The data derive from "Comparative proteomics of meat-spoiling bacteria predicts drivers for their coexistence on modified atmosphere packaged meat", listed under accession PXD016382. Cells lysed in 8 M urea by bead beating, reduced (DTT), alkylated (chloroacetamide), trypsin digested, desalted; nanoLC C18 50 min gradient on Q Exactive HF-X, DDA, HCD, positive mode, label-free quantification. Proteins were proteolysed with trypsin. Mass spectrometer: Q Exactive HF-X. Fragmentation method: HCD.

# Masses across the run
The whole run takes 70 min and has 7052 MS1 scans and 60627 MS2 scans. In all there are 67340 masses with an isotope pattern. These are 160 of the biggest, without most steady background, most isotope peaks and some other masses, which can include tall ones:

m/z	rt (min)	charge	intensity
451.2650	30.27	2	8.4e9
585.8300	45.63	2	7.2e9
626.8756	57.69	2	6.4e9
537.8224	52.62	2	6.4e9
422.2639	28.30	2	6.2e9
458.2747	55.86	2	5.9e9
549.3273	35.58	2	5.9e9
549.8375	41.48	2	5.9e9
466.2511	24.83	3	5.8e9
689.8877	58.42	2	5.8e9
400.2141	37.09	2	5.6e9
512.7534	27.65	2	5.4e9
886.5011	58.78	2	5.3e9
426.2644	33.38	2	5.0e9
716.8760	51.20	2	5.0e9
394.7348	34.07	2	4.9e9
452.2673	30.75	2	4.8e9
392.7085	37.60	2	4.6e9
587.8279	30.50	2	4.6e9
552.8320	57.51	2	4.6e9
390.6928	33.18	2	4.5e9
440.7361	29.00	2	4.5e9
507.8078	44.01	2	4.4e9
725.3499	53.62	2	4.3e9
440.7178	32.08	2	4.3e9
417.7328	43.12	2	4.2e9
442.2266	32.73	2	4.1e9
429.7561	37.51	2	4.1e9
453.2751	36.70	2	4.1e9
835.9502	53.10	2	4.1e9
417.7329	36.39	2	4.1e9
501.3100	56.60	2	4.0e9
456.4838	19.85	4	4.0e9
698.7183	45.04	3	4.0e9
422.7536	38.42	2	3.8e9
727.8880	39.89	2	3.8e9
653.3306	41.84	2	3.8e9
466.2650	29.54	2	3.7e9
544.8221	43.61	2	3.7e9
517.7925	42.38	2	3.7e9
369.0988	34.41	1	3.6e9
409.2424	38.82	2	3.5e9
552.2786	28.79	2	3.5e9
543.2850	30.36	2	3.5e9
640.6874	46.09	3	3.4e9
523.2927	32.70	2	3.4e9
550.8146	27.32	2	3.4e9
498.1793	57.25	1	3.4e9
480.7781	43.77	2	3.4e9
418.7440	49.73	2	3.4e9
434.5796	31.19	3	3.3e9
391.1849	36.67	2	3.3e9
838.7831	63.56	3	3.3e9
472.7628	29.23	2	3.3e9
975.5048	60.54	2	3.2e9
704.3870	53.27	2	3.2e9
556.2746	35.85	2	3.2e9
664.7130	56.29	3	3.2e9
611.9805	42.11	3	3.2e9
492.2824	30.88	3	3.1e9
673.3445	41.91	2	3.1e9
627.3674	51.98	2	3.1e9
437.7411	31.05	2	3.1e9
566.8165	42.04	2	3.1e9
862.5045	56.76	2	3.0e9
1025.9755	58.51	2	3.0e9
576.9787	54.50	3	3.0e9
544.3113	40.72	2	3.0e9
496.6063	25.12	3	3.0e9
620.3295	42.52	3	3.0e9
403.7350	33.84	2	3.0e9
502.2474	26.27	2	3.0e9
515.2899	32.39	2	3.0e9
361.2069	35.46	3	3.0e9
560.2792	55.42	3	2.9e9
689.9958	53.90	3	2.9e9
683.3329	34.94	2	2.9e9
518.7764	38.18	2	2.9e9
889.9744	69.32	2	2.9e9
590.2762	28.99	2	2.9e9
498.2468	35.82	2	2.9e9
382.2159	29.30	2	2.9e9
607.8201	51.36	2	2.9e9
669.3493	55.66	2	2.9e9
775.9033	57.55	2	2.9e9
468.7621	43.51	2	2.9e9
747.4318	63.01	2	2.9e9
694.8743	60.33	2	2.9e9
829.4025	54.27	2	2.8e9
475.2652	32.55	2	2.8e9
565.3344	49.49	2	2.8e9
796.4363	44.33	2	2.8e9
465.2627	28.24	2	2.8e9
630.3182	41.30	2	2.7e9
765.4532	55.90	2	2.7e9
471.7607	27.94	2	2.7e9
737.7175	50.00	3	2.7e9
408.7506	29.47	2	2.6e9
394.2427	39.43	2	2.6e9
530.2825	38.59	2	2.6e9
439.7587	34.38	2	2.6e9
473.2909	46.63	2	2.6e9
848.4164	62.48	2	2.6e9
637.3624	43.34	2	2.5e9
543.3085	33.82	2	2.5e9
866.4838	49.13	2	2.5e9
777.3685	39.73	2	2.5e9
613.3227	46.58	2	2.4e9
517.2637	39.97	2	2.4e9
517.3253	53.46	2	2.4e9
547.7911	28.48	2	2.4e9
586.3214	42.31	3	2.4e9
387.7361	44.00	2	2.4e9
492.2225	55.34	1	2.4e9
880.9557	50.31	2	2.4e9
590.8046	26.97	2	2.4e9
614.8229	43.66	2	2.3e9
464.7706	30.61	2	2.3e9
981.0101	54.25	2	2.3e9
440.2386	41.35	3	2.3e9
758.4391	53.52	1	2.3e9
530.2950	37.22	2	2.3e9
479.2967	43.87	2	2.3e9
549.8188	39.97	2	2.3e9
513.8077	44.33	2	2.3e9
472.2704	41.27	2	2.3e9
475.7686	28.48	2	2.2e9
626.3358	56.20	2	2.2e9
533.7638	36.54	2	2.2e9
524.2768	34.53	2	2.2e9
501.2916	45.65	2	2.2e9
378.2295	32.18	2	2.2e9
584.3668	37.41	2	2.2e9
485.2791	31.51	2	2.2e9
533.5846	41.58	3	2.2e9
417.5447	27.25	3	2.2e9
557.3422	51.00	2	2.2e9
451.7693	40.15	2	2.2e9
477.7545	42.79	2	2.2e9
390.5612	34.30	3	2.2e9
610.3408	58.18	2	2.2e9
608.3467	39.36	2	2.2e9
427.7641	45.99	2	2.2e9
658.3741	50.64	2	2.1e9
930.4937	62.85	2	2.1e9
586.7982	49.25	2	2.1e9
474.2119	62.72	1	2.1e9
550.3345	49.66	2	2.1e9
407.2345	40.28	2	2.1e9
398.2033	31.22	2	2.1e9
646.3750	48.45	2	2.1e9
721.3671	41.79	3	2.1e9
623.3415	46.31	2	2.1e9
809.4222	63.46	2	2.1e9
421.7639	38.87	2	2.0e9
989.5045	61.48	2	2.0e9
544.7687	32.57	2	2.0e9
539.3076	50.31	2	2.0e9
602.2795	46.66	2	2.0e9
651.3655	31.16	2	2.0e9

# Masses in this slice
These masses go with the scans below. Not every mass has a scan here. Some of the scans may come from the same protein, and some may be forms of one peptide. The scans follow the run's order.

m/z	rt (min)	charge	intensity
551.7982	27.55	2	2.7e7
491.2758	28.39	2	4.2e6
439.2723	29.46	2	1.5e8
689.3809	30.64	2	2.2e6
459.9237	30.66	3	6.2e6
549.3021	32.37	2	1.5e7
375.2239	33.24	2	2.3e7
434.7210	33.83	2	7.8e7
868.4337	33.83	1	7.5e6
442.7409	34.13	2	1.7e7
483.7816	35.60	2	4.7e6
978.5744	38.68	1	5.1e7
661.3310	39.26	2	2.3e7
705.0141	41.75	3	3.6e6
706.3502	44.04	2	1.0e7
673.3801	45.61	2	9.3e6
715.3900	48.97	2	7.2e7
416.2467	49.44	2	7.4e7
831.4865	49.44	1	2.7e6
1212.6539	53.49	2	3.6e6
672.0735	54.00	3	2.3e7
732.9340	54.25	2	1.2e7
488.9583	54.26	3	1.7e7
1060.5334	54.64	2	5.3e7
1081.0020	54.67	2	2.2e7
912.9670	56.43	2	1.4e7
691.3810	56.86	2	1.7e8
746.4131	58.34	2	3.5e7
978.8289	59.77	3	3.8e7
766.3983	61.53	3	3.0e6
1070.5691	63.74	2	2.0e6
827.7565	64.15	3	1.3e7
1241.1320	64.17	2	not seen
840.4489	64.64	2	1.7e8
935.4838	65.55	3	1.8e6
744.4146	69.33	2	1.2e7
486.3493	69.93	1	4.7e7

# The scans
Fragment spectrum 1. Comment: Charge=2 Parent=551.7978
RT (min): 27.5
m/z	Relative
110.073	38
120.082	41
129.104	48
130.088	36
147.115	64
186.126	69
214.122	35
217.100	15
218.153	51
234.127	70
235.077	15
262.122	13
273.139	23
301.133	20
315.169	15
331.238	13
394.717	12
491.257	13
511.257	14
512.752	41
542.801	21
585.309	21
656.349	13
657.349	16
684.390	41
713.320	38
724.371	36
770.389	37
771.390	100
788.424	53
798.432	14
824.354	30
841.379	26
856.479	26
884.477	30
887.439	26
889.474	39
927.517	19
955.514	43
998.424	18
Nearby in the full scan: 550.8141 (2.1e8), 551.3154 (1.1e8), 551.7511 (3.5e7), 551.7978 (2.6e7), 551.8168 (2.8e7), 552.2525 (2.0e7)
Best hit: NVTPTVSEQK
P(correct): 90%
Lower-ranked matches: none
Protein: DNA-directed DNA polymerase (dnaX, A0AB35G0U9)
Annotated peaks:
129.104	y1-18
130.088	y1-17
147.115	y1
186.126	a2
214.122	b2
315.169	b3
394.717	y7^2
491.257	y4
788.424	y7
889.474	y8
Probable second peptide in the scan: RAEVEANLAK, charge 2, m/z 550.81; its peaks: y2 218.153, y3 331.238, b5 585.309, b6 656.349, b7 770.389

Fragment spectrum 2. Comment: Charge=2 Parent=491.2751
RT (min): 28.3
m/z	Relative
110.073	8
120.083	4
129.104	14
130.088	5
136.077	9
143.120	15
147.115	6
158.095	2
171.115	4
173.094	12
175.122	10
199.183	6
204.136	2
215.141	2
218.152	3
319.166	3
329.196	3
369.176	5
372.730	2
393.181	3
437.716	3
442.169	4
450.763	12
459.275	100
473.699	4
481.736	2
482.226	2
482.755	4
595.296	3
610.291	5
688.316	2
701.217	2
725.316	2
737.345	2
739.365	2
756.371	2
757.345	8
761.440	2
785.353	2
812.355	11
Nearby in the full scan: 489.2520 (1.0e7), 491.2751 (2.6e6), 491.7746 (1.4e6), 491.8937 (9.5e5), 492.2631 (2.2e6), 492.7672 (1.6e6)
Best hit: RLYNM[+15.9949]IR
P(correct): 60%
Lower-ranked matches: none
Protein: Isoleucine--tRNA ligase (ileS, A0AB35FYW9), if the peptide is right
Annotated peaks:
136.077	Imm-Y
158.095	y1-17
175.122	y1
482.755	precursor-17^2

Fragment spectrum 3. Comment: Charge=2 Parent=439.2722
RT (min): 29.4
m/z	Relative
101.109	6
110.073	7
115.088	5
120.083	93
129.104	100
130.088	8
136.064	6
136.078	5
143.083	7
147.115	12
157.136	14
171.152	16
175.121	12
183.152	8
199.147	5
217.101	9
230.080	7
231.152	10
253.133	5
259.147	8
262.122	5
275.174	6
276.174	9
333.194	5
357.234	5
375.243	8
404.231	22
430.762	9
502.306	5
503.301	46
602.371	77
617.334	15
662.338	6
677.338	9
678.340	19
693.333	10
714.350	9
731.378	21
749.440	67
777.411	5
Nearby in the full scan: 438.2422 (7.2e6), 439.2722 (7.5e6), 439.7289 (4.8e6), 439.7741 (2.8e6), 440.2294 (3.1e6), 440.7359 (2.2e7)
Best hit: KFVVATGR
P(correct): 99%
Lower-ranked matches: none
Protein: Isoleucine--tRNA ligase (ileS, A0AB35FYW9)
Annotated peaks:
101.109	a1
120.083	Imm-F
171.152	int(VV-28)
175.121	y1
199.147	int(VV)
259.147	b2-17
276.174	b2
333.194	y3
357.234	b3-18
375.243	b3
404.231	y4
430.762	precursor-17^2
503.301	y5
602.371	y6
749.440	y7

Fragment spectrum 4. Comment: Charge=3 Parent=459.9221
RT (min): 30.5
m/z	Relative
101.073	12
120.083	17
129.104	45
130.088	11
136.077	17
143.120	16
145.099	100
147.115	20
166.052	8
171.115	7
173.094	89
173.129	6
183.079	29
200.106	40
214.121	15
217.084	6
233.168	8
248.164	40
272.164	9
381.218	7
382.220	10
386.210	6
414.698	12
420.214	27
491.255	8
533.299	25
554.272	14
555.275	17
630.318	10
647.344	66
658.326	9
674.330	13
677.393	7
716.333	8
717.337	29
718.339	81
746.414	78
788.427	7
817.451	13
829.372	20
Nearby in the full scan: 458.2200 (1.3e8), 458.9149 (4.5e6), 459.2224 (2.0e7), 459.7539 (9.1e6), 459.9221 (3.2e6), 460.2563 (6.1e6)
Best hit: FKNVTPTVSEQK
P(correct): 90%
Lower-ranked matches: none
Protein: DNA-directed DNA polymerase (dnaX, A0AB35G0U9)
Annotated peaks:
120.083	Imm-F
129.104	y1-18
130.088	y1-17
147.115	y1
386.210	y3-18
491.255	y4
674.330	y6-17
788.427	b7

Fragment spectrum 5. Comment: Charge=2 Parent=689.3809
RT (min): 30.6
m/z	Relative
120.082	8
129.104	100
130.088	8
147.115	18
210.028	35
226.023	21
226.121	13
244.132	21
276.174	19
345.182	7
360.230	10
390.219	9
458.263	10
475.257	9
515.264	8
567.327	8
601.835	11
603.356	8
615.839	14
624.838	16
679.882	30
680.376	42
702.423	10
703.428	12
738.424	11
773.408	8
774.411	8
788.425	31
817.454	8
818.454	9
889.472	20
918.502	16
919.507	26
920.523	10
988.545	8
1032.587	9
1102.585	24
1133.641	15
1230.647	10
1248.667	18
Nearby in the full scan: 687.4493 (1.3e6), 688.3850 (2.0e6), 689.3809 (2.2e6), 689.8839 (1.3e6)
Best hit: FKNVTPTVSEQK
P(correct): 99%
Lower-ranked matches: none
Protein: DNA-directed DNA polymerase (dnaX, A0AB35G0U9)
Annotated peaks:
120.082	Imm-F
129.104	y1-18
130.088	y1-17
147.115	y1
276.174	b2
390.219	b3
615.839	y11^2
680.376	precursor-18^2
788.425	b7
889.472	y8
988.545	y9
1102.585	y10

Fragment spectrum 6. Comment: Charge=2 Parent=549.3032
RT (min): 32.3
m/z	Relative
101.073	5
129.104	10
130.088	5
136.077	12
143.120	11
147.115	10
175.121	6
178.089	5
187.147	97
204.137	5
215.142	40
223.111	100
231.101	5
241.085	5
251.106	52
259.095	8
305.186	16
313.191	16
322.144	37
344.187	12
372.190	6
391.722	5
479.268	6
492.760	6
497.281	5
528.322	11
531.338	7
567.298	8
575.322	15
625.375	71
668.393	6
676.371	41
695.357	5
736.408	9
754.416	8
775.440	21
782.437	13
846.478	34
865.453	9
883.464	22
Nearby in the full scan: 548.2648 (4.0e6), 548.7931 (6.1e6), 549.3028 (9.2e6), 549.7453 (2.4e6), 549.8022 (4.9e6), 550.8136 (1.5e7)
Best hit: TLEEPPANVK
P(correct): 99%
Lower-ranked matches: none
Protein: DNA-directed DNA polymerase (dnaX, A0AB35G0U9)
Annotated peaks:
129.104	y1-18
130.088	y1-17
147.115	y1
187.147	a2
215.142	b2
231.101	int(EE-28)
241.085	int(EE-18)
259.095	int(EE)
313.191	y6^2
344.187	b3
479.268	int(PPANV)
528.322	y5
625.375	y6
736.408	y7-18
754.416	y7
865.453	y8-18
883.464	y8
Probable second peptide in the scan: SYAVTGNVTGK, charge 2, m/z 548.79; its peaks: y2 204.137, b2 251.106, y3 305.186, b3 322.144, y6 575.322, y7 676.371, y8 775.440, y9 846.478

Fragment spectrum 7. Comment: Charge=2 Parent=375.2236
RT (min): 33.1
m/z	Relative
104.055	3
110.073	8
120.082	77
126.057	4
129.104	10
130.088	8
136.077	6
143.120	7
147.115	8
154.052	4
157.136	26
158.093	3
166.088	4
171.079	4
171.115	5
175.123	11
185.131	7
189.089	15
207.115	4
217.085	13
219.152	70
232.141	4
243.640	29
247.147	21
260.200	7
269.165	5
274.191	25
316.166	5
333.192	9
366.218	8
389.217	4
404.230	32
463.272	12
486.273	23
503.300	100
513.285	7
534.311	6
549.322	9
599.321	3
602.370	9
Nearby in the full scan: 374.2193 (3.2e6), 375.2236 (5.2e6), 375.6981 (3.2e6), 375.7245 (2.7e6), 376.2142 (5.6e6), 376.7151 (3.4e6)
Relative to scan 3, the neutral mass is about 128.10 Da lighter. Shared peaks include that scan's y1, y3, y4, y5 and y6. Shifted by that mass: that scan's b3 to 247.147 (b2 here).
Best hit: FVVATGR
P(correct): 99%
Lower-ranked matches: none
Protein: Isoleucine--tRNA ligase (ileS, A0AB35FYW9)
Annotated peaks:
120.082	Imm-F
143.120	int(VA-28)
158.093	y1-17
171.115	int(VA)
175.123	y1
219.152	a2
232.141	y2
243.640	y5-17^2
247.147	b2
316.166	y3-17
333.192	y3
366.218	precursor-18^2
404.230	y4
486.273	y5-17
503.300	y5
602.370	y6

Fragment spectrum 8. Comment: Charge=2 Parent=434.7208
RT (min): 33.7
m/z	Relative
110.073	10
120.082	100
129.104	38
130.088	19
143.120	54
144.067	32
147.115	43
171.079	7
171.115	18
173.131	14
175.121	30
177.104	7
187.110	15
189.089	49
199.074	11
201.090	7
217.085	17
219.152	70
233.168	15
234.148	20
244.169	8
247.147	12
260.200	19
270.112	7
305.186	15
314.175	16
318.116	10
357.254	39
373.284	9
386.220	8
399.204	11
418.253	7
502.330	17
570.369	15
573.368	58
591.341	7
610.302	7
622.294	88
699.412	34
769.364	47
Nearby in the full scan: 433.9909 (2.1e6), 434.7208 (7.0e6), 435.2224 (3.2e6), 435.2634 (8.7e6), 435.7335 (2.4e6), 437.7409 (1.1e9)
Best hit: VFGEMASK
P(correct): 99%
Lower-ranked matches: none
Protein: Isoleucine--tRNA ligase (ileS, A0AB35FYW9)
Annotated peaks:
120.082	Imm-F
129.104	y1-18
130.088	y1-17
147.115	y1
219.152	a2
234.148	y2
247.147	b2
305.186	y3
318.116	int(GEM)
622.294	y6
769.364	y7

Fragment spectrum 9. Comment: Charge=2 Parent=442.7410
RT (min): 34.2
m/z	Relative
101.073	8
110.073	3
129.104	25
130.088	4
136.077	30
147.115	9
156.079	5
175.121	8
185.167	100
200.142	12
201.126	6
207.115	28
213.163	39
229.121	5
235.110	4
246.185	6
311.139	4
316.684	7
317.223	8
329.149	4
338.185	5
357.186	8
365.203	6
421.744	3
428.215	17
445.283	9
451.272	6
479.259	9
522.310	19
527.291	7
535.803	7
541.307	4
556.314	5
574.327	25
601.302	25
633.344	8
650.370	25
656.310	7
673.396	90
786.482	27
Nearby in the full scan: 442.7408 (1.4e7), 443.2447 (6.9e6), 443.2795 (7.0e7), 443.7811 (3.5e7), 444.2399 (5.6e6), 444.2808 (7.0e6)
Best hit: AYQALYR
P(correct): 99%
Lower-ranked matches: none
Protein: DNA-directed DNA polymerase (dnaX, A0AB35G0U9)
Annotated peaks:
101.073	Imm-Q
136.077	Imm-Y
175.121	y1
207.115	a2
235.110	b2
338.185	y2
451.272	y3
522.310	y4
633.344	y5-17
650.370	y5
Probable second peptide in the scan: VLVEQAVK, charge 2, m/z 443.28; its peaks: y1 147.115, b2 213.163, y2 246.185, y3 317.223, y4 445.283, y5 574.327, y6 673.396, y7 786.482

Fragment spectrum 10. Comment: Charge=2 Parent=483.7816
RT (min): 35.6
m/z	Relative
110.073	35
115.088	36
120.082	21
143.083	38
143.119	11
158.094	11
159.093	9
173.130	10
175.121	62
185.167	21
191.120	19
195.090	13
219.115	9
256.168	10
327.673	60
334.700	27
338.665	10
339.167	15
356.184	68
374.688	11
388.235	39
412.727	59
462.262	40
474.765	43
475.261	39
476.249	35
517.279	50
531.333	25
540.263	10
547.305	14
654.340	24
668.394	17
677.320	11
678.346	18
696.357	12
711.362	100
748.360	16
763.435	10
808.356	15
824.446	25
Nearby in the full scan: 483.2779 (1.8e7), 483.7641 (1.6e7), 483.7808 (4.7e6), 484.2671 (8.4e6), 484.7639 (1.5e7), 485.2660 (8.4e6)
Best hit: RLYNMIR isolated at M+1
P(correct): 70%
Lower-ranked matches: none
Protein: Isoleucine--tRNA ligase (ileS, A0AB35FYW9), if the peptide is right
Annotated peaks:
158.094	y1-17
175.121	y1
474.765	precursor-17^2
547.305	b4
678.346	b5
696.357	y5

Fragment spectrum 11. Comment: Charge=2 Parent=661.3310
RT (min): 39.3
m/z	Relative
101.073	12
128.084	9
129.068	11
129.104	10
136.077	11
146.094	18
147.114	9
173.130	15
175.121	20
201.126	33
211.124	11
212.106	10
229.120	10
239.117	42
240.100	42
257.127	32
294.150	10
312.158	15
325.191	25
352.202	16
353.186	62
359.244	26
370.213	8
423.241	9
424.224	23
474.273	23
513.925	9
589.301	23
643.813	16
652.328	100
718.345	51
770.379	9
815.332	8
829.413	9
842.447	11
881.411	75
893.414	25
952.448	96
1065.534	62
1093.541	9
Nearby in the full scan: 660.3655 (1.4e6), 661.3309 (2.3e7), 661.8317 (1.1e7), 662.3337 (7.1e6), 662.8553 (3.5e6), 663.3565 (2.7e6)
Best hit: QQIAYEDDALR
P(correct): 99%
Lower-ranked matches: none
Protein: DNA-directed DNA polymerase (dnaX, A0AB35G0U9)
Annotated peaks:
101.073	a1
136.077	Imm-Y
175.121	y1
239.117	b2-18
240.100	b2-17
257.127	b2
352.202	b3-18
353.186	b3-17
359.244	y3
370.213	b3
423.241	b4-18
424.224	b4-17
474.273	y4
589.301	y5
652.328	precursor-18^2
718.345	y6
881.411	y7
952.448	y8
1065.534	y9

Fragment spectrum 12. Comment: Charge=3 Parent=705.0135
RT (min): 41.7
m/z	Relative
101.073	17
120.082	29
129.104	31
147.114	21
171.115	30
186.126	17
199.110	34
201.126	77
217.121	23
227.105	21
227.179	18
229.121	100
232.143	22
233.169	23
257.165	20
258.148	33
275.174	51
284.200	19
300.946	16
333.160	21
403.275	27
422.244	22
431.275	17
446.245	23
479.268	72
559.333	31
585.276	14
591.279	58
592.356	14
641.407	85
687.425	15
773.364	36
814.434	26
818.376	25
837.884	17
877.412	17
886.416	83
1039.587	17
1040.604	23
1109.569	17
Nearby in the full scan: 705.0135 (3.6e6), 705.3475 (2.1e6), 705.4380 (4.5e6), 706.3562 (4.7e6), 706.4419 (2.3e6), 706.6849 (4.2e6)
Best hit: DLLPEGYTN[+0.9840]AHSPHGQFTK
P(correct): 60%
Lower-ranked matches: DLLPEGYTNAHSPHGEFTK (25%)
The fragments do not clearly separate these candidates.
Protein: a variant or close relative of Isoleucine--tRNA ligase (ileS, A0AB35FYW9), if the peptide is right
Annotated peaks, taking the likeliest candidate:
101.073	Imm-Q
120.082	Imm-F
129.104	y1-18
147.114	y1
201.126	a2
229.121	b2
333.160	int(GQF)
591.279	y16^3
773.364	y14^2
814.434	y7
837.884	y15^2
877.412	y16-18^2
886.416	y16^2
1109.569	y10

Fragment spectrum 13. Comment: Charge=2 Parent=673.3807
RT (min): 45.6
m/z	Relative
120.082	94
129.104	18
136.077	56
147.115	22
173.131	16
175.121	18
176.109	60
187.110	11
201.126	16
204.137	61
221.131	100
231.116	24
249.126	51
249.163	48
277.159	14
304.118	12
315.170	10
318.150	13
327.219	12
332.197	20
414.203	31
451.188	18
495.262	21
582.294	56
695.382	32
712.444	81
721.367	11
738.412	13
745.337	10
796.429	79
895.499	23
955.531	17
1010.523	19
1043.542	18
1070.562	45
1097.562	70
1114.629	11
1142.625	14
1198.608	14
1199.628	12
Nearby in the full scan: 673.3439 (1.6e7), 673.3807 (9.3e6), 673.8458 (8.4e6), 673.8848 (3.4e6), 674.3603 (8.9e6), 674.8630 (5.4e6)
Best hit: RAVPQWFASVGK
P(correct): 85%
Lower-ranked matches: none
Protein: Isoleucine--tRNA ligase (ileS, A0AB35FYW9)
Annotated peaks:
120.082	Imm-F
129.104	y1-18
147.115	y1
187.110	y2-17
204.137	y2
315.170	int(ASVG)
327.219	b3
738.412	b6
1114.629	a10
1142.625	b10

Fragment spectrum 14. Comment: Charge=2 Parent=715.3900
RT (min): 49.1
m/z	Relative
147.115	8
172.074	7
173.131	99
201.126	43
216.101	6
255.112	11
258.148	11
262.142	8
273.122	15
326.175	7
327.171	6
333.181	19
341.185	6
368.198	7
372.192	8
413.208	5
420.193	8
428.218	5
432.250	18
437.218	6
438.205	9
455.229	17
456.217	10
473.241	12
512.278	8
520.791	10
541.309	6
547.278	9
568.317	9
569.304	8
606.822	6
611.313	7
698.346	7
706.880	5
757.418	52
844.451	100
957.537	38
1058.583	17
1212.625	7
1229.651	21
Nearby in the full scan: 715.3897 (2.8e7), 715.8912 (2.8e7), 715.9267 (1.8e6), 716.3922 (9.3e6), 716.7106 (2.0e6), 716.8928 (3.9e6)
Best hit: SLGNTISPLDVADK
P(correct): 99%
Lower-ranked matches: none
Protein: Isoleucine--tRNA ligase (ileS, A0AB35FYW9)
Annotated peaks:
147.115	y1
172.074	int(GN)
173.131	a2
201.126	b2
216.101	int(NT)
255.112	int(GNT-18)
258.148	b3
262.142	y2
273.122	int(GNT)
326.175	int(PLD)
333.181	y3
372.192	b4
413.208	int(SPLD)
432.250	y4
455.229	b5-18
456.217	b5-17
473.241	b5
520.791	y10-18^2
547.278	y5
568.317	b6-18
569.304	b6-17
606.822	y12-17^2
611.313	int(PLDVAD)
706.880	precursor-17^2
757.418	y7
844.451	y8
957.537	y9
1058.583	y10
1212.625	y12-17
1229.651	y12

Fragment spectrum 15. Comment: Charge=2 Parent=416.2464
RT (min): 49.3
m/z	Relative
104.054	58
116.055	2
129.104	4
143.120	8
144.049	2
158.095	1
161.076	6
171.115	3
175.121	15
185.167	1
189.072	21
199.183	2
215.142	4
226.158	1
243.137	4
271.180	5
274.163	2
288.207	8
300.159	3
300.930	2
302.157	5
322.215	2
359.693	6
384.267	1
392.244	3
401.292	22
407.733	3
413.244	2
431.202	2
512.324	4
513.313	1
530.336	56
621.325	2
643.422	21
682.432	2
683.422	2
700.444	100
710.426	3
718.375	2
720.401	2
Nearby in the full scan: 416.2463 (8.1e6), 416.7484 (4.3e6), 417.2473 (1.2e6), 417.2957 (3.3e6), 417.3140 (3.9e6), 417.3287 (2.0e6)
Best hit: MGIEILR
P(correct): 99%
Lower-ranked matches: none
Protein: Isoleucine--tRNA ligase (ileS, A0AB35FYW9)
Annotated peaks:
104.054	Imm-M
143.120	int(GI-28)
158.095	y1-17
161.076	a2
171.115	int(GI)
175.121	y1
189.072	b2
215.142	int(IE-28)
243.137	int(IE)
271.180	y2-17
274.163	a3
288.207	y2
300.159	int(GIE)
302.157	b3
322.215	y5^2
384.267	y3-17
401.292	y3
407.733	precursor-17^2
413.244	int(GIEI)
431.202	b4
512.324	y4-18
513.313	y4-17
530.336	y4
643.422	y5
682.432	y6-18
683.422	y6-17
700.444	y6

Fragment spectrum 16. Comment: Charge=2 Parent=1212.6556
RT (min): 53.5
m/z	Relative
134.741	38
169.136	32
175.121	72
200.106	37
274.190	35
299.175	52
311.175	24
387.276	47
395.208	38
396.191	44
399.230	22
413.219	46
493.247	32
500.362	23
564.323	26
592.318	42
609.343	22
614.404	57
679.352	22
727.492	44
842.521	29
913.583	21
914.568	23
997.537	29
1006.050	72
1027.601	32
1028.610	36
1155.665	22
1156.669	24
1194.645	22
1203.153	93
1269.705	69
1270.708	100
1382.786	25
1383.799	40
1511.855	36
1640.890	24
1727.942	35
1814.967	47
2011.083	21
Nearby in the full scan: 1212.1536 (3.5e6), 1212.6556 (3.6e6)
Best hit: QAVNPVSSEQ[+0.9840]INQNADINLLVR isolated at M+1
P(correct): 85%
Lower-ranked matches: none
Protein: DNA-directed DNA polymerase (dnaX, A0AB35G0U9)
Annotated peaks:
175.121	y1
200.106	b2
274.190	y2
299.175	b3
311.175	int(VNP)
387.276	y3
395.208	b4-18
396.191	b4-17
413.219	b4
493.247	b5-17
500.362	y4
592.318	b6-17
609.343	b6
614.404	y5
679.352	b7-17
727.492	y6
842.521	y7
1027.601	y9
1028.610	y9 13C
1155.665	y10
1156.669	y10 13C
1269.705	y11
1270.708	y11 13C
1382.786	y12
1383.799	y12 13C
1640.890	y14
2011.083	y18

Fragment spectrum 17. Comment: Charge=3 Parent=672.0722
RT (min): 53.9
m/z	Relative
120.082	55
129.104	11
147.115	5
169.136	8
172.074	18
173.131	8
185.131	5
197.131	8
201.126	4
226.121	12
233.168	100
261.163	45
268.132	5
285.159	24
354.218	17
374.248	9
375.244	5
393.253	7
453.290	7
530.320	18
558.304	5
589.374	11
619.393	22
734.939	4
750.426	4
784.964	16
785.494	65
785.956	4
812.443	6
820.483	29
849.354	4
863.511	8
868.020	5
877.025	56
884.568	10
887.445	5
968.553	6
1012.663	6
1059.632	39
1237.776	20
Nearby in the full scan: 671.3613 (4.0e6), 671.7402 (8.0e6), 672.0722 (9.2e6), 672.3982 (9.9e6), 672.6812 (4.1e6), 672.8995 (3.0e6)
Best hit: FILATTEPQKVPVTILSR isolated at M+1
P(correct): 90%
Lower-ranked matches: none
Protein: DNA-directed DNA polymerase (dnaX, A0AB35G0U9)
Annotated peaks:
120.082	Imm-F
169.136	int(VP-28)
173.131	int(VT-28)
185.131	int(LA)
197.131	int(VP)
201.126	int(VT)
226.121	int(PQ)
233.168	a2
261.163	b2
354.218	int(PQK)
374.248	b3
375.244	y3
393.253	y7^2
453.290	int(PQKV)
589.374	y5
619.393	y11^2
784.964	y14^2
785.494	y7
820.483	y15^2
868.020	b16-17^2
877.025	y16^2
884.568	y8
1012.663	y9
1237.776	y11

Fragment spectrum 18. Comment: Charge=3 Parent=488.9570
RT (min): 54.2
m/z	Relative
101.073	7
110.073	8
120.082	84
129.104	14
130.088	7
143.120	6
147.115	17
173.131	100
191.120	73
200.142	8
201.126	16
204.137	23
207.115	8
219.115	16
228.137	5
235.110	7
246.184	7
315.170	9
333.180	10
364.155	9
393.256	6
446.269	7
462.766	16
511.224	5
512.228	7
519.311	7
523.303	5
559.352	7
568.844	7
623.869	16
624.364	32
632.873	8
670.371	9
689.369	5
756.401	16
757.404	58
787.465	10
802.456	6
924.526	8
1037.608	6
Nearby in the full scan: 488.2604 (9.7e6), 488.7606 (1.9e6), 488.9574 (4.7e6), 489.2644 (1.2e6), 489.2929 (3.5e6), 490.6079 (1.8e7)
Best hit: SLQVLHDILIEGK
P(correct): 99%
Lower-ranked matches: none
Protein: DNA-directed DNA polymerase (dnaX, A0AB35G0U9)
Annotated peaks:
101.073	Imm-Q
110.073	Imm-H
129.104	y1-18
130.088	y1-17
147.115	y1
173.131	a2
200.142	int(QV-28)
201.126	b2
204.137	y2
228.137	int(QV)
315.170	y3-18
333.180	y3
446.269	y4
462.766	y8^2
519.311	y9^2
559.352	y5
568.844	y10^2
623.869	y11-18^2
624.364	y11-17^2
632.873	y11^2
787.465	y7
924.526	y8
1037.608	y9

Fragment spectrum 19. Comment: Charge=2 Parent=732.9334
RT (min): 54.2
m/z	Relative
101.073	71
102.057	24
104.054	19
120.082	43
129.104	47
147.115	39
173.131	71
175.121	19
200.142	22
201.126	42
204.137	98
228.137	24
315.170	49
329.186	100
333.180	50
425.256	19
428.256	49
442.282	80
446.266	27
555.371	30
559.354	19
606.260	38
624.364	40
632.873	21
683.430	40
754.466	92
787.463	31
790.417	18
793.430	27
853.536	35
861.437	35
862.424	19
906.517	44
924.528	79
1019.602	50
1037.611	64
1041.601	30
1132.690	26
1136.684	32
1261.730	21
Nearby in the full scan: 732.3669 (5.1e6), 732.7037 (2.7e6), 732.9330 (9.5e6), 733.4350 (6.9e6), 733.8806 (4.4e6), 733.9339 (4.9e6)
Same neutral mass as scan 18, in a different charge state and at about the same time. Recurring here: scan 18's y2, y3, y4, y5, y7, y8, y9 and y11^2.
Best hit: SLQVLHDILIEGK
P(correct): 99%
Lower-ranked matches: none
Protein: DNA-directed DNA polymerase (dnaX, A0AB35G0U9)
Annotated peaks:
101.073	Imm-Q
102.057	Imm-E
129.104	y1-18
147.115	y1
173.131	a2
200.142	int(QV-28)
201.126	b2
204.137	y2
228.137	int(QV)
315.170	y3-18
329.186	b3
333.180	y3
428.256	b4
446.266	y4
559.354	y5
624.364	y11-17^2
632.873	y11^2
787.463	y7
793.430	b7
906.517	b8
924.528	y8
1019.602	b9
1037.611	y9
1132.690	b10
1136.684	y10
1261.730	b11
Probable second peptide in the scan: TPEM[+15.9949]HADNLEGMVAQIPGIR, charge 3, m/z 732.37; its peaks: y1 175.121, y4 442.282, y5 555.371, y6 683.430, y7 754.466, y8 853.536, y10 1041.601

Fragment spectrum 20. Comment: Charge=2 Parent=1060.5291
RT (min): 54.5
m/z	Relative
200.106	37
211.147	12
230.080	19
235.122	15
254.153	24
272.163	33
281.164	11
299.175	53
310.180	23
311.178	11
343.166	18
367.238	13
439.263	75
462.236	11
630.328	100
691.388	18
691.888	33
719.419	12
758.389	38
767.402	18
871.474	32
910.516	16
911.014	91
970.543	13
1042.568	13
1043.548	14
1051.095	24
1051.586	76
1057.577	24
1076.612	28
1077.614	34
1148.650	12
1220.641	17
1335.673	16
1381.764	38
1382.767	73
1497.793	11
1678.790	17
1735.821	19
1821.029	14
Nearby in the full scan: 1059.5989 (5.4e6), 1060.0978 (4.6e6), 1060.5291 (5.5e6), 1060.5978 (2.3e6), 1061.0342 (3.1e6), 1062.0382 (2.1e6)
Best hit: GITLGPDMDYSVIQPAGETR
P(correct): 99%
Lower-ranked matches: none
Protein: Isoleucine--tRNA ligase (ileS, A0AB35FYW9)
Annotated peaks:
254.153	b3-18
272.163	b3
367.238	b4-18
462.236	y4
630.328	y6
758.389	y7
871.474	y8
970.543	y9
1057.577	y10
1220.641	y11
1335.673	y12
1678.790	y15
1735.821	y16
Probable second peptide in the scan: QAVPLLDPHAPLVGTGIEYK, charge 2, m/z 1059.60; its peaks: b2 200.106, b3 299.175, y2 310.180, y7 767.402, y10 1076.612, y13 1381.764

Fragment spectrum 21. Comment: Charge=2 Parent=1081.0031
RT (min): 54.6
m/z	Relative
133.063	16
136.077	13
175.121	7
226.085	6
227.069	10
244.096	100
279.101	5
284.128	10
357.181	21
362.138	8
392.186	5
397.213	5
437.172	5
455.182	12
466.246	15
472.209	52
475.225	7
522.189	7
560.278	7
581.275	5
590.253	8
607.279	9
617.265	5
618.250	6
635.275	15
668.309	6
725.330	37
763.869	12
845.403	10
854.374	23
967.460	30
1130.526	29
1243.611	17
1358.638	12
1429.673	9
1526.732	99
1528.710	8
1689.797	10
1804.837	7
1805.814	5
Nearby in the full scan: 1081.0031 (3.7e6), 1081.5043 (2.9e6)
Best hit: DQLDYPADLYLEGSDQYR
P(correct): 99%
Lower-ranked matches: none
Protein: Isoleucine--tRNA ligase (ileS, A0AB35FYW9)
Annotated peaks:
136.077	Imm-Y
175.121	y1
226.085	b2-18
227.069	b2-17
244.096	b2
279.101	int(DY)
284.128	int(PAD)
357.181	b3
392.186	int(LDY)
397.213	int(PADL)
455.182	b4-17
466.246	y3
472.209	b4
560.278	int(PADLY)
581.275	y4
607.279	a5
617.265	b5-18
618.250	b5-17
635.275	b5
668.309	y5
725.330	y6
763.869	y13^2
845.403	y14^2
854.374	y7
967.460	y8
1130.526	y9
1243.611	y10
1358.638	y11
1429.673	y12
1526.732	y13
1689.797	y14
1804.837	y15
1805.814	b16-18

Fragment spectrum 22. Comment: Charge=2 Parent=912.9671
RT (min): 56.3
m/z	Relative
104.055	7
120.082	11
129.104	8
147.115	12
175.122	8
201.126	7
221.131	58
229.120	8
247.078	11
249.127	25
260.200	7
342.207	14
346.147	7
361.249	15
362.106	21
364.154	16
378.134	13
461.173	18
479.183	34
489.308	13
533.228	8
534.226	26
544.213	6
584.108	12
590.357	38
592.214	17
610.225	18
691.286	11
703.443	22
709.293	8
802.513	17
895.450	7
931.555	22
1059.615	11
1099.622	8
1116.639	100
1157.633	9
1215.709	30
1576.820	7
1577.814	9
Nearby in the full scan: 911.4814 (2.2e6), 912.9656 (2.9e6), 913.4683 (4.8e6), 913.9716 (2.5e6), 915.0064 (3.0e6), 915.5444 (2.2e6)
Best hit: TFDDMVGQEVITQTLK
P(correct): 99%
Lower-ranked matches: none
Protein: DNA-directed DNA polymerase (dnaX, A0AB35G0U9)
Annotated peaks:
104.055	Imm-M
120.082	Imm-F
129.104	y1-18
147.115	y1
201.126	int(EV-28)
221.131	a2
229.120	int(EV)
247.078	int(DM)
249.127	b2
260.200	y2
342.207	int(EVI)
346.147	b3-18
361.249	y3
362.106	int(DDM)
364.154	b3
378.134	int(FDD)
461.173	b4-18
479.183	b4
489.308	y4
590.357	y5
592.214	b5-18
610.225	b5
691.286	b6-18
703.443	y6
709.293	b6
802.513	y7
931.555	y8
1059.615	y9
1116.639	y10
1215.709	y11
1576.820	y14
1577.814	y14 13C

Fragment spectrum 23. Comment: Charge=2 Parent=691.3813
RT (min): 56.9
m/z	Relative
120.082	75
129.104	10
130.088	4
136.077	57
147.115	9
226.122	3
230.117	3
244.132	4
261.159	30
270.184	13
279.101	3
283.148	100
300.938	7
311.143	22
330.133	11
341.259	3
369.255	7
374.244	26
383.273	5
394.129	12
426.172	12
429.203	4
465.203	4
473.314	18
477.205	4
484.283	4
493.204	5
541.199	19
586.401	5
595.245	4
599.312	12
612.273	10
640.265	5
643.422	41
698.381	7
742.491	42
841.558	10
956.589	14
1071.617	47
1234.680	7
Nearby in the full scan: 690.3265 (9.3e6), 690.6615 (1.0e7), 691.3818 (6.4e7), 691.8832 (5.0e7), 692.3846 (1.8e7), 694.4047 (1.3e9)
Best hit: FYDDVVGLVINK
P(correct): 99%
Lower-ranked matches: none
Protein: Isoleucine--tRNA ligase (ileS, A0AB35FYW9)
Annotated peaks:
120.082	Imm-F
129.104	y1-18
130.088	y1-17
136.077	Imm-Y
147.115	y1
244.132	y2-17
261.159	y2
270.184	int(VGL)
279.101	int(YD)
283.148	a2
311.143	b2
330.133	int(DDV)
369.255	int(VVGL)
374.244	y3
383.273	int(GLVI)
394.129	int(YDD)
426.172	b3
429.203	int(DDVV)
473.314	y4
541.199	b4
586.401	y5
612.273	a5
640.265	b5
643.422	y6
742.491	y7
841.558	y8
956.589	y9
1071.617	y10
1234.680	y11

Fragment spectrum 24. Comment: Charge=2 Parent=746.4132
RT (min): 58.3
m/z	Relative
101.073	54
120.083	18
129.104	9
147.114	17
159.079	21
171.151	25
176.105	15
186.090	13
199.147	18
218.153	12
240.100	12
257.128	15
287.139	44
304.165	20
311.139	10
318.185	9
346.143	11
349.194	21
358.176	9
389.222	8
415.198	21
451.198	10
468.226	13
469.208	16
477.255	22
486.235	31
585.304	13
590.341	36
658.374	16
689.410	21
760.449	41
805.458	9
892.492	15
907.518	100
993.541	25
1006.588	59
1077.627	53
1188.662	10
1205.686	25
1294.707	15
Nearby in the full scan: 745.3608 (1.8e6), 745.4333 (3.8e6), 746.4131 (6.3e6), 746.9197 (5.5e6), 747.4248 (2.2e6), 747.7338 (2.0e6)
Best hit: TGQQAVFAVLQMAK
P(correct): 99%
Lower-ranked matches: none
Protein: DNA-directed DNA polymerase (dnaX, A0AB35G0U9)
Annotated peaks:
101.073	Imm-Q
120.083	Imm-F
129.104	y1-18
147.114	y1
159.079	b2
186.090	int(GQ)
218.153	y2
257.128	int(QQ)
287.139	b3
318.185	int(AVF)
349.194	y3
389.222	int(AVFA)
415.198	b4
468.226	b5-18
469.208	b5-17
477.255	y4
486.235	b5
585.304	b6
590.341	y5
689.410	y6
760.449	y7
907.518	y8
1006.588	y9
1077.627	y10
1188.662	y11-17
1205.686	y11
Probable second peptide in the scan: VVSTLTSGVEM[+15.9949]LLK, charge 2, m/z 746.93; its peaks: b2 199.147, y7 805.458, y8 892.492, y9 993.541, y12 1294.707

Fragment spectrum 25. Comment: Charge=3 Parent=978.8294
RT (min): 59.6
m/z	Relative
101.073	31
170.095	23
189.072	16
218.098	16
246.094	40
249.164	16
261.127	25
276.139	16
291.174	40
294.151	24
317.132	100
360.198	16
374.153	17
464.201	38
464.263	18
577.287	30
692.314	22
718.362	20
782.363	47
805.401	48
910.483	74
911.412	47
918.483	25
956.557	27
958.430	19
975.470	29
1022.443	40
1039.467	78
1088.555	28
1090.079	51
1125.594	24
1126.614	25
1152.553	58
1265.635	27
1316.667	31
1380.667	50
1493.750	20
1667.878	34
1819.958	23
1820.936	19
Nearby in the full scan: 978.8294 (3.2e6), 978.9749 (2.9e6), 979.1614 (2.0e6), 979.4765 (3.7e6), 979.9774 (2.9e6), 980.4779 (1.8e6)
Best hit: NMAGFYAPYVPGWDTHGLPIEQQLTK isolated at M+1
P(correct): 90%
Lower-ranked matches: none
Protein: Isoleucine--tRNA ligase (ileS, A0AB35FYW9)
Annotated peaks:
101.073	Imm-Q
218.098	a2
246.094	b2
276.139	int(AGF)
317.132	b3
360.198	int(PYV)
374.153	b4
910.483	y16^2
956.557	y8
1090.079	y19^2
1125.594	y20^2
1819.958	y16

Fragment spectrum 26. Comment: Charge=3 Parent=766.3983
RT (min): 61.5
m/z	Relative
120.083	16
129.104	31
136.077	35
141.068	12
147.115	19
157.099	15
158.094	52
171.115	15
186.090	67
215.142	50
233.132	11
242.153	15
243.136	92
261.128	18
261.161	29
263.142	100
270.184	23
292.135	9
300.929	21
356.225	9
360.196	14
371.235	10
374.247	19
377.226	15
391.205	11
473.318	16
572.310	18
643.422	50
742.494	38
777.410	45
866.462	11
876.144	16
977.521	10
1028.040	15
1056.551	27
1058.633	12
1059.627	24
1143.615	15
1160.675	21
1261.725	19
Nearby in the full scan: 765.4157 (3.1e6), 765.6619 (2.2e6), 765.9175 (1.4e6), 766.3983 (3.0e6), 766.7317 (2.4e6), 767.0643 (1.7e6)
Relative to scan 23, this peptide measures about 915.43 Da heavier. Shared peaks include scan 23's y1, y2, y3, y4, y6 and y7.
Best hit: NAGPDFEGKFYDDVVGLVINK
P(correct): 90%
Lower-ranked matches: none
Protein: Isoleucine--tRNA ligase (ileS, A0AB35FYW9)
Annotated peaks:
120.083	Imm-F
129.104	y1-18
136.077	Imm-Y
147.115	y1
158.094	a2
186.090	b2
261.161	y2
270.184	int(VGL)
374.247	y3
473.318	y4
643.422	y6
742.494	y7
1028.040	y18^2
1056.551	y19^2

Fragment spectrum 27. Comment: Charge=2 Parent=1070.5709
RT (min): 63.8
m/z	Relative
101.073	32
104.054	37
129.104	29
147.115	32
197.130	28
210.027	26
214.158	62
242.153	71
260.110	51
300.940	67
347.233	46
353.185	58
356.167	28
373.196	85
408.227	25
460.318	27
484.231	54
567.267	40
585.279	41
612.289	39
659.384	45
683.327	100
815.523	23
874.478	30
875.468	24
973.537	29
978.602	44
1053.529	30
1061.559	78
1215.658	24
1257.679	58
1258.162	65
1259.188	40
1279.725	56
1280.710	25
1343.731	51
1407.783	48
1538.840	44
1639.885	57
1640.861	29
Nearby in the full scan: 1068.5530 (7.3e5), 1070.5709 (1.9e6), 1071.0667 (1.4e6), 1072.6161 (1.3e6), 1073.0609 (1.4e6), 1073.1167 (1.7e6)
Best hit: QLMQTMQSDVYLELLTVK
P(correct): 99%
Lower-ranked matches: none
Protein: DNA-directed DNA polymerase (dnaX, A0AB35G0U9)
Annotated peaks:
101.073	a1
104.054	Imm-M
129.104	y1-18
147.115	y1
214.158	a2
242.153	b2
260.110	int(MQ)
347.233	y3
356.167	b3-17
373.196	b3
460.318	y4
484.231	b4-17
585.279	b5-17
815.523	y7
875.468	y15-18^2
978.602	y8
1061.559	precursor-18^2
1279.725	y11
1407.783	y12
1538.840	y13
1639.885	y14

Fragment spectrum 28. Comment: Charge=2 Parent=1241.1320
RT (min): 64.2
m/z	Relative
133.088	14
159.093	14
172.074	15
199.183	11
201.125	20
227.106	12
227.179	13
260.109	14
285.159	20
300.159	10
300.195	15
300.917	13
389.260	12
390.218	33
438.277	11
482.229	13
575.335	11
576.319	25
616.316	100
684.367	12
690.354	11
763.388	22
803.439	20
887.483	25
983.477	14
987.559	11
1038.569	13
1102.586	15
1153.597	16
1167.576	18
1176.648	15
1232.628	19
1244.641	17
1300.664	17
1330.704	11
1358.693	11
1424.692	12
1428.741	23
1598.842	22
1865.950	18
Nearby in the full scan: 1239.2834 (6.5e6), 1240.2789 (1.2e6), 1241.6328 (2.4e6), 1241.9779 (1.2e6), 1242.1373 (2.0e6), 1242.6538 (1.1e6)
Best hit: FRQNILDELDNVNFFPEWGK
P(correct): 90%
Lower-ranked matches: none
Protein: Isoleucine--tRNA ligase (ileS, A0AB35FYW9)
Annotated peaks:
159.093	Imm-W
390.218	y3
616.316	y5
763.388	y6
887.483	b7
1244.641	b10
1358.693	b11
1865.950	b15
Probable second peptide in the scan: EAGELLAAEGIQFDQAYTSVLTR, charge 2, m/z 1241.63; its peaks: b7 684.367, y9 1038.569, y10 1153.597, y11 1300.664, y14 1598.842

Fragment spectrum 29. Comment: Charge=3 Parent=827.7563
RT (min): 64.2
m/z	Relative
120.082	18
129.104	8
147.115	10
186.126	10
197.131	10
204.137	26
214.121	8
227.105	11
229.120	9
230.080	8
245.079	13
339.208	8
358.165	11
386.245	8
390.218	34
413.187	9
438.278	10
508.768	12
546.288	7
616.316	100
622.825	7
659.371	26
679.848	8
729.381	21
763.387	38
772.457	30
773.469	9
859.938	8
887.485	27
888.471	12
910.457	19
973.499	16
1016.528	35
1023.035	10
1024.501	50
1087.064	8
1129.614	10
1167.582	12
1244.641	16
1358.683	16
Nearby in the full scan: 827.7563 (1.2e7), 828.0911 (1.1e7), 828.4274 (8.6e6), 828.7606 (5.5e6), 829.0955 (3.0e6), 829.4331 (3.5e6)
The same neutral mass as scan 28, in a different charge state and at about the same time. The peaks in common include scan 28's b7, b10, b11, y3, y5 and y6.
Best hit: FRQNILDELDNVNFFPEWGK
P(correct): 99%
Lower-ranked matches: none
Protein: Isoleucine--tRNA ligase (ileS, A0AB35FYW9)
Annotated peaks:
120.082	Imm-F
129.104	y1-18
147.115	y1
186.126	y2-18
204.137	y2
214.121	int(NV)
227.105	int(PE)
229.120	int(LD)
230.080	int(DN)
245.079	int(DE)
358.165	int(LDE)
390.218	y3
413.187	int(PEW)
508.768	b8^2
546.288	b4
616.316	y5
622.825	b10^2
659.371	b5
679.848	b11^2
729.381	b12^2
763.387	y6
772.457	b6
859.938	b14^2
887.485	b7
910.457	y7
1016.528	b8
1024.501	y8
1129.614	b9
1244.641	b10
1358.683	b11

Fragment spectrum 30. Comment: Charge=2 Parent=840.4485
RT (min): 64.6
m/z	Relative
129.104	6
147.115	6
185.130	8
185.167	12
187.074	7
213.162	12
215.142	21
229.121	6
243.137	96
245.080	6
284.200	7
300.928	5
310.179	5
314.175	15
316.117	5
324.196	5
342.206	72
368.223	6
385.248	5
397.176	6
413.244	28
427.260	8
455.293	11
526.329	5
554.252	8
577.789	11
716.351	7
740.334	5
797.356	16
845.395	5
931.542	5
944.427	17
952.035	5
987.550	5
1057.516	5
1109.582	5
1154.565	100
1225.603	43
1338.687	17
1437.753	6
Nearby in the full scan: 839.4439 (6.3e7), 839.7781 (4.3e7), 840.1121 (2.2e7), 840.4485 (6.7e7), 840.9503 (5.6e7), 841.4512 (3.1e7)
Best hit: LEVIAPLFGWDEYK
P(correct): 99%
Lower-ranked matches: none
Protein: Isoleucine--tRNA ligase (ileS, A0AB35FYW9)
Annotated peaks:
129.104	y1-18
147.115	y1
185.130	int(IA)
185.167	int(VI-28)
213.162	int(VI)
215.142	a2
229.121	int(EV)
243.137	b2
245.080	int(DE)
284.200	int(VIA)
310.179	y2
324.196	b3-18
342.206	b3
413.244	int(EVIA)
455.293	b4
526.329	b5
554.252	y4
577.789	y9^2
716.351	int(PLFGWD)
740.334	y5
797.356	y6
944.427	y7
1057.516	y8
1154.565	y9
1225.603	y10
1338.687	y11
1437.753	y12

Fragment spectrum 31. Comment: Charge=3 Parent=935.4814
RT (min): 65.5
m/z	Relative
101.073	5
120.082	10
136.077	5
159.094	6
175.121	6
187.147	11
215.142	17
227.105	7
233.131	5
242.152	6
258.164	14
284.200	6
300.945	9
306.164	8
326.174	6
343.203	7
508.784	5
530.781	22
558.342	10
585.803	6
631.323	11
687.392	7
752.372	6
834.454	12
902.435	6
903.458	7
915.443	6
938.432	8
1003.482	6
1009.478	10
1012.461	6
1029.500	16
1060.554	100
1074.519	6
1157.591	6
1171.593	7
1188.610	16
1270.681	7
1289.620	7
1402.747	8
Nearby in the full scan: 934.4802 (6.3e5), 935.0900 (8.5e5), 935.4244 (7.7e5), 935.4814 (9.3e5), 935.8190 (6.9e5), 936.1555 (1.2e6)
Best hit: LGIMADWQNPYITLQPEFEAAQLR
P(correct): 90%
Lower-ranked matches: none
Protein: Isoleucine--tRNA ligase (ileS, A0AB35FYW9)
Annotated peaks:
101.073	Imm-Q
120.082	Imm-F
136.077	Imm-Y
159.094	Imm-W
175.121	y1
187.147	int(IT-28)
215.142	int(IT)
227.105	int(PE)
242.152	int(LQ)
284.200	b3
343.203	int(TLQ)
530.781	y9^2
558.342	y5
585.803	y10-18^2
687.392	y6
834.454	y7
915.443	b8
1012.461	b9-17
1029.500	b9
1060.554	y9
1171.593	y10-17
1188.610	y10
1289.620	b11
1402.747	y12

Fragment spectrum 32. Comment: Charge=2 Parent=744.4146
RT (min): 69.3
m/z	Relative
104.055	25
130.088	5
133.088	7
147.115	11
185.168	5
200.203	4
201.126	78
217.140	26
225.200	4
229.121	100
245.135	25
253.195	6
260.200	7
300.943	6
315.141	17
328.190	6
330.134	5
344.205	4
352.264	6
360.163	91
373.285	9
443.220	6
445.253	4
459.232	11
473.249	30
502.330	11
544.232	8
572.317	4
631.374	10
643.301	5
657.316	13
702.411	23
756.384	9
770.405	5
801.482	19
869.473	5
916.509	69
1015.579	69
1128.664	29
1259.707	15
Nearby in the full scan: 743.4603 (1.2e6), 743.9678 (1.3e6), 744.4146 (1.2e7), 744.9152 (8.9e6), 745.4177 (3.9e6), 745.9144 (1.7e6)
Best hit: DIMLVDVAEELIK
P(correct): 99%
Lower-ranked matches: none
Protein: DNA-directed DNA polymerase (dnaX, A0AB35G0U9)
Annotated peaks:
104.055	Imm-M
130.088	y1-17
147.115	y1
201.126	a2
217.140	int(IM-28)
229.121	b2
245.135	int(IM)
260.200	y2
328.190	int(LVD)
330.134	int(AEE)
344.205	int(MLV)
360.163	b3
373.285	y3
443.220	int(AEEL)
445.253	a4
459.232	int(MLVD)
473.249	b4
502.330	y4
572.317	b5
631.374	y5
702.411	y6
801.482	y7
916.509	y8
1015.579	y9
1128.664	y10
1259.707	y11

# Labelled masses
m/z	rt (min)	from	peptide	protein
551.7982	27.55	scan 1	NVTPTVSEQK	dnaX
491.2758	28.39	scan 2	RLYNM[+15.9949]IR (uncertain)	ileS, if the peptide is right
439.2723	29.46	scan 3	KFVVATGR	ileS
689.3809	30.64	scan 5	FKNVTPTVSEQK	dnaX
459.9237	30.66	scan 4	FKNVTPTVSEQK	dnaX
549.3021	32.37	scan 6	TLEEPPANVK	dnaX
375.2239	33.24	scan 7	FVVATGR	ileS
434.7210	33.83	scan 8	VFGEMASK	ileS
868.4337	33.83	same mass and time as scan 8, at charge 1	VFGEMASK	ileS
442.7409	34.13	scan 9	AYQALYR	dnaX
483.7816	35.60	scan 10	RLYNMIR isolated at M+1 (uncertain)	ileS, if the peptide is right
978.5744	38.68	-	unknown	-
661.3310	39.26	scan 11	QQIAYEDDALR	dnaX
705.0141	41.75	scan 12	DLLPEGYTN[+0.9840]AHSPHGQFTK (uncertain)	a variant or close relative of ileS, if the peptide is right
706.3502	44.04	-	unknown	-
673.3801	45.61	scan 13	RAVPQWFASVGK	ileS
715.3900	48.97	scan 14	SLGNTISPLDVADK	ileS
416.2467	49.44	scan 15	MGIEILR	ileS
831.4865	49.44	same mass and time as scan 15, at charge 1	MGIEILR	ileS
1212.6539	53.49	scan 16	QAVNPVSSEQ[+0.9840]INQNADINLLVR isolated at M+1	dnaX
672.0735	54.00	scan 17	FILATTEPQKVPVTILSR isolated at M+1	dnaX
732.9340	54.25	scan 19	SLQVLHDILIEGK	dnaX
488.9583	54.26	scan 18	SLQVLHDILIEGK	dnaX
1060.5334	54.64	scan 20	GITLGPDMDYSVIQPAGETR	ileS
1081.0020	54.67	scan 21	DQLDYPADLYLEGSDQYR	ileS
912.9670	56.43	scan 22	TFDDMVGQEVITQTLK	dnaX
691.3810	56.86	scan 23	FYDDVVGLVINK	ileS
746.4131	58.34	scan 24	TGQQAVFAVLQMAK	dnaX
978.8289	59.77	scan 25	NMAGFYAPYVPGWDTHGLPIEQQLTK isolated at M+1	ileS
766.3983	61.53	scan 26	NAGPDFEGKFYDDVVGLVINK	ileS
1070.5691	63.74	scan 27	QLMQTMQSDVYLELLTVK	dnaX
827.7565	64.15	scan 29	FRQNILDELDNVNFFPEWGK	ileS
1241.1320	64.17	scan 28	FRQNILDELDNVNFFPEWGK	ileS
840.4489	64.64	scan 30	LEVIAPLFGWDEYK	ileS
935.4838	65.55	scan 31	LGIMADWQNPYITLQPEFEAAQLR	ileS
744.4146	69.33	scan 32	DIMLVDVAEELIK	dnaX
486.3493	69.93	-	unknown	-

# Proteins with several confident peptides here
- Scans 1, 4, 5, 6, 9, 11, 16, 17, 18, 19, 22, 24, 27 and 32: 12 peptides of DNA-directed DNA polymerase (dnaX, A0AB35G0U9). These scans cover residues 2-8, 14-29, 129-156, 181-191, 251-263, 278-290, 323-340 and 391-438 of its 588 residues.
- Scans 3, 7, 8, 13, 14, 15, 20, 21, 23, 25, 26, 28, 29, 30 and 31: 14 peptides of Isoleucine--tRNA ligase (ileS, A0AB35FYW9). These scans cover residues 82-107, 142-173, 242-283, 359-379, 409-440, 545-562 and 601-621 of its 930 residues. Scans 2, 10 and 12 may belong here too.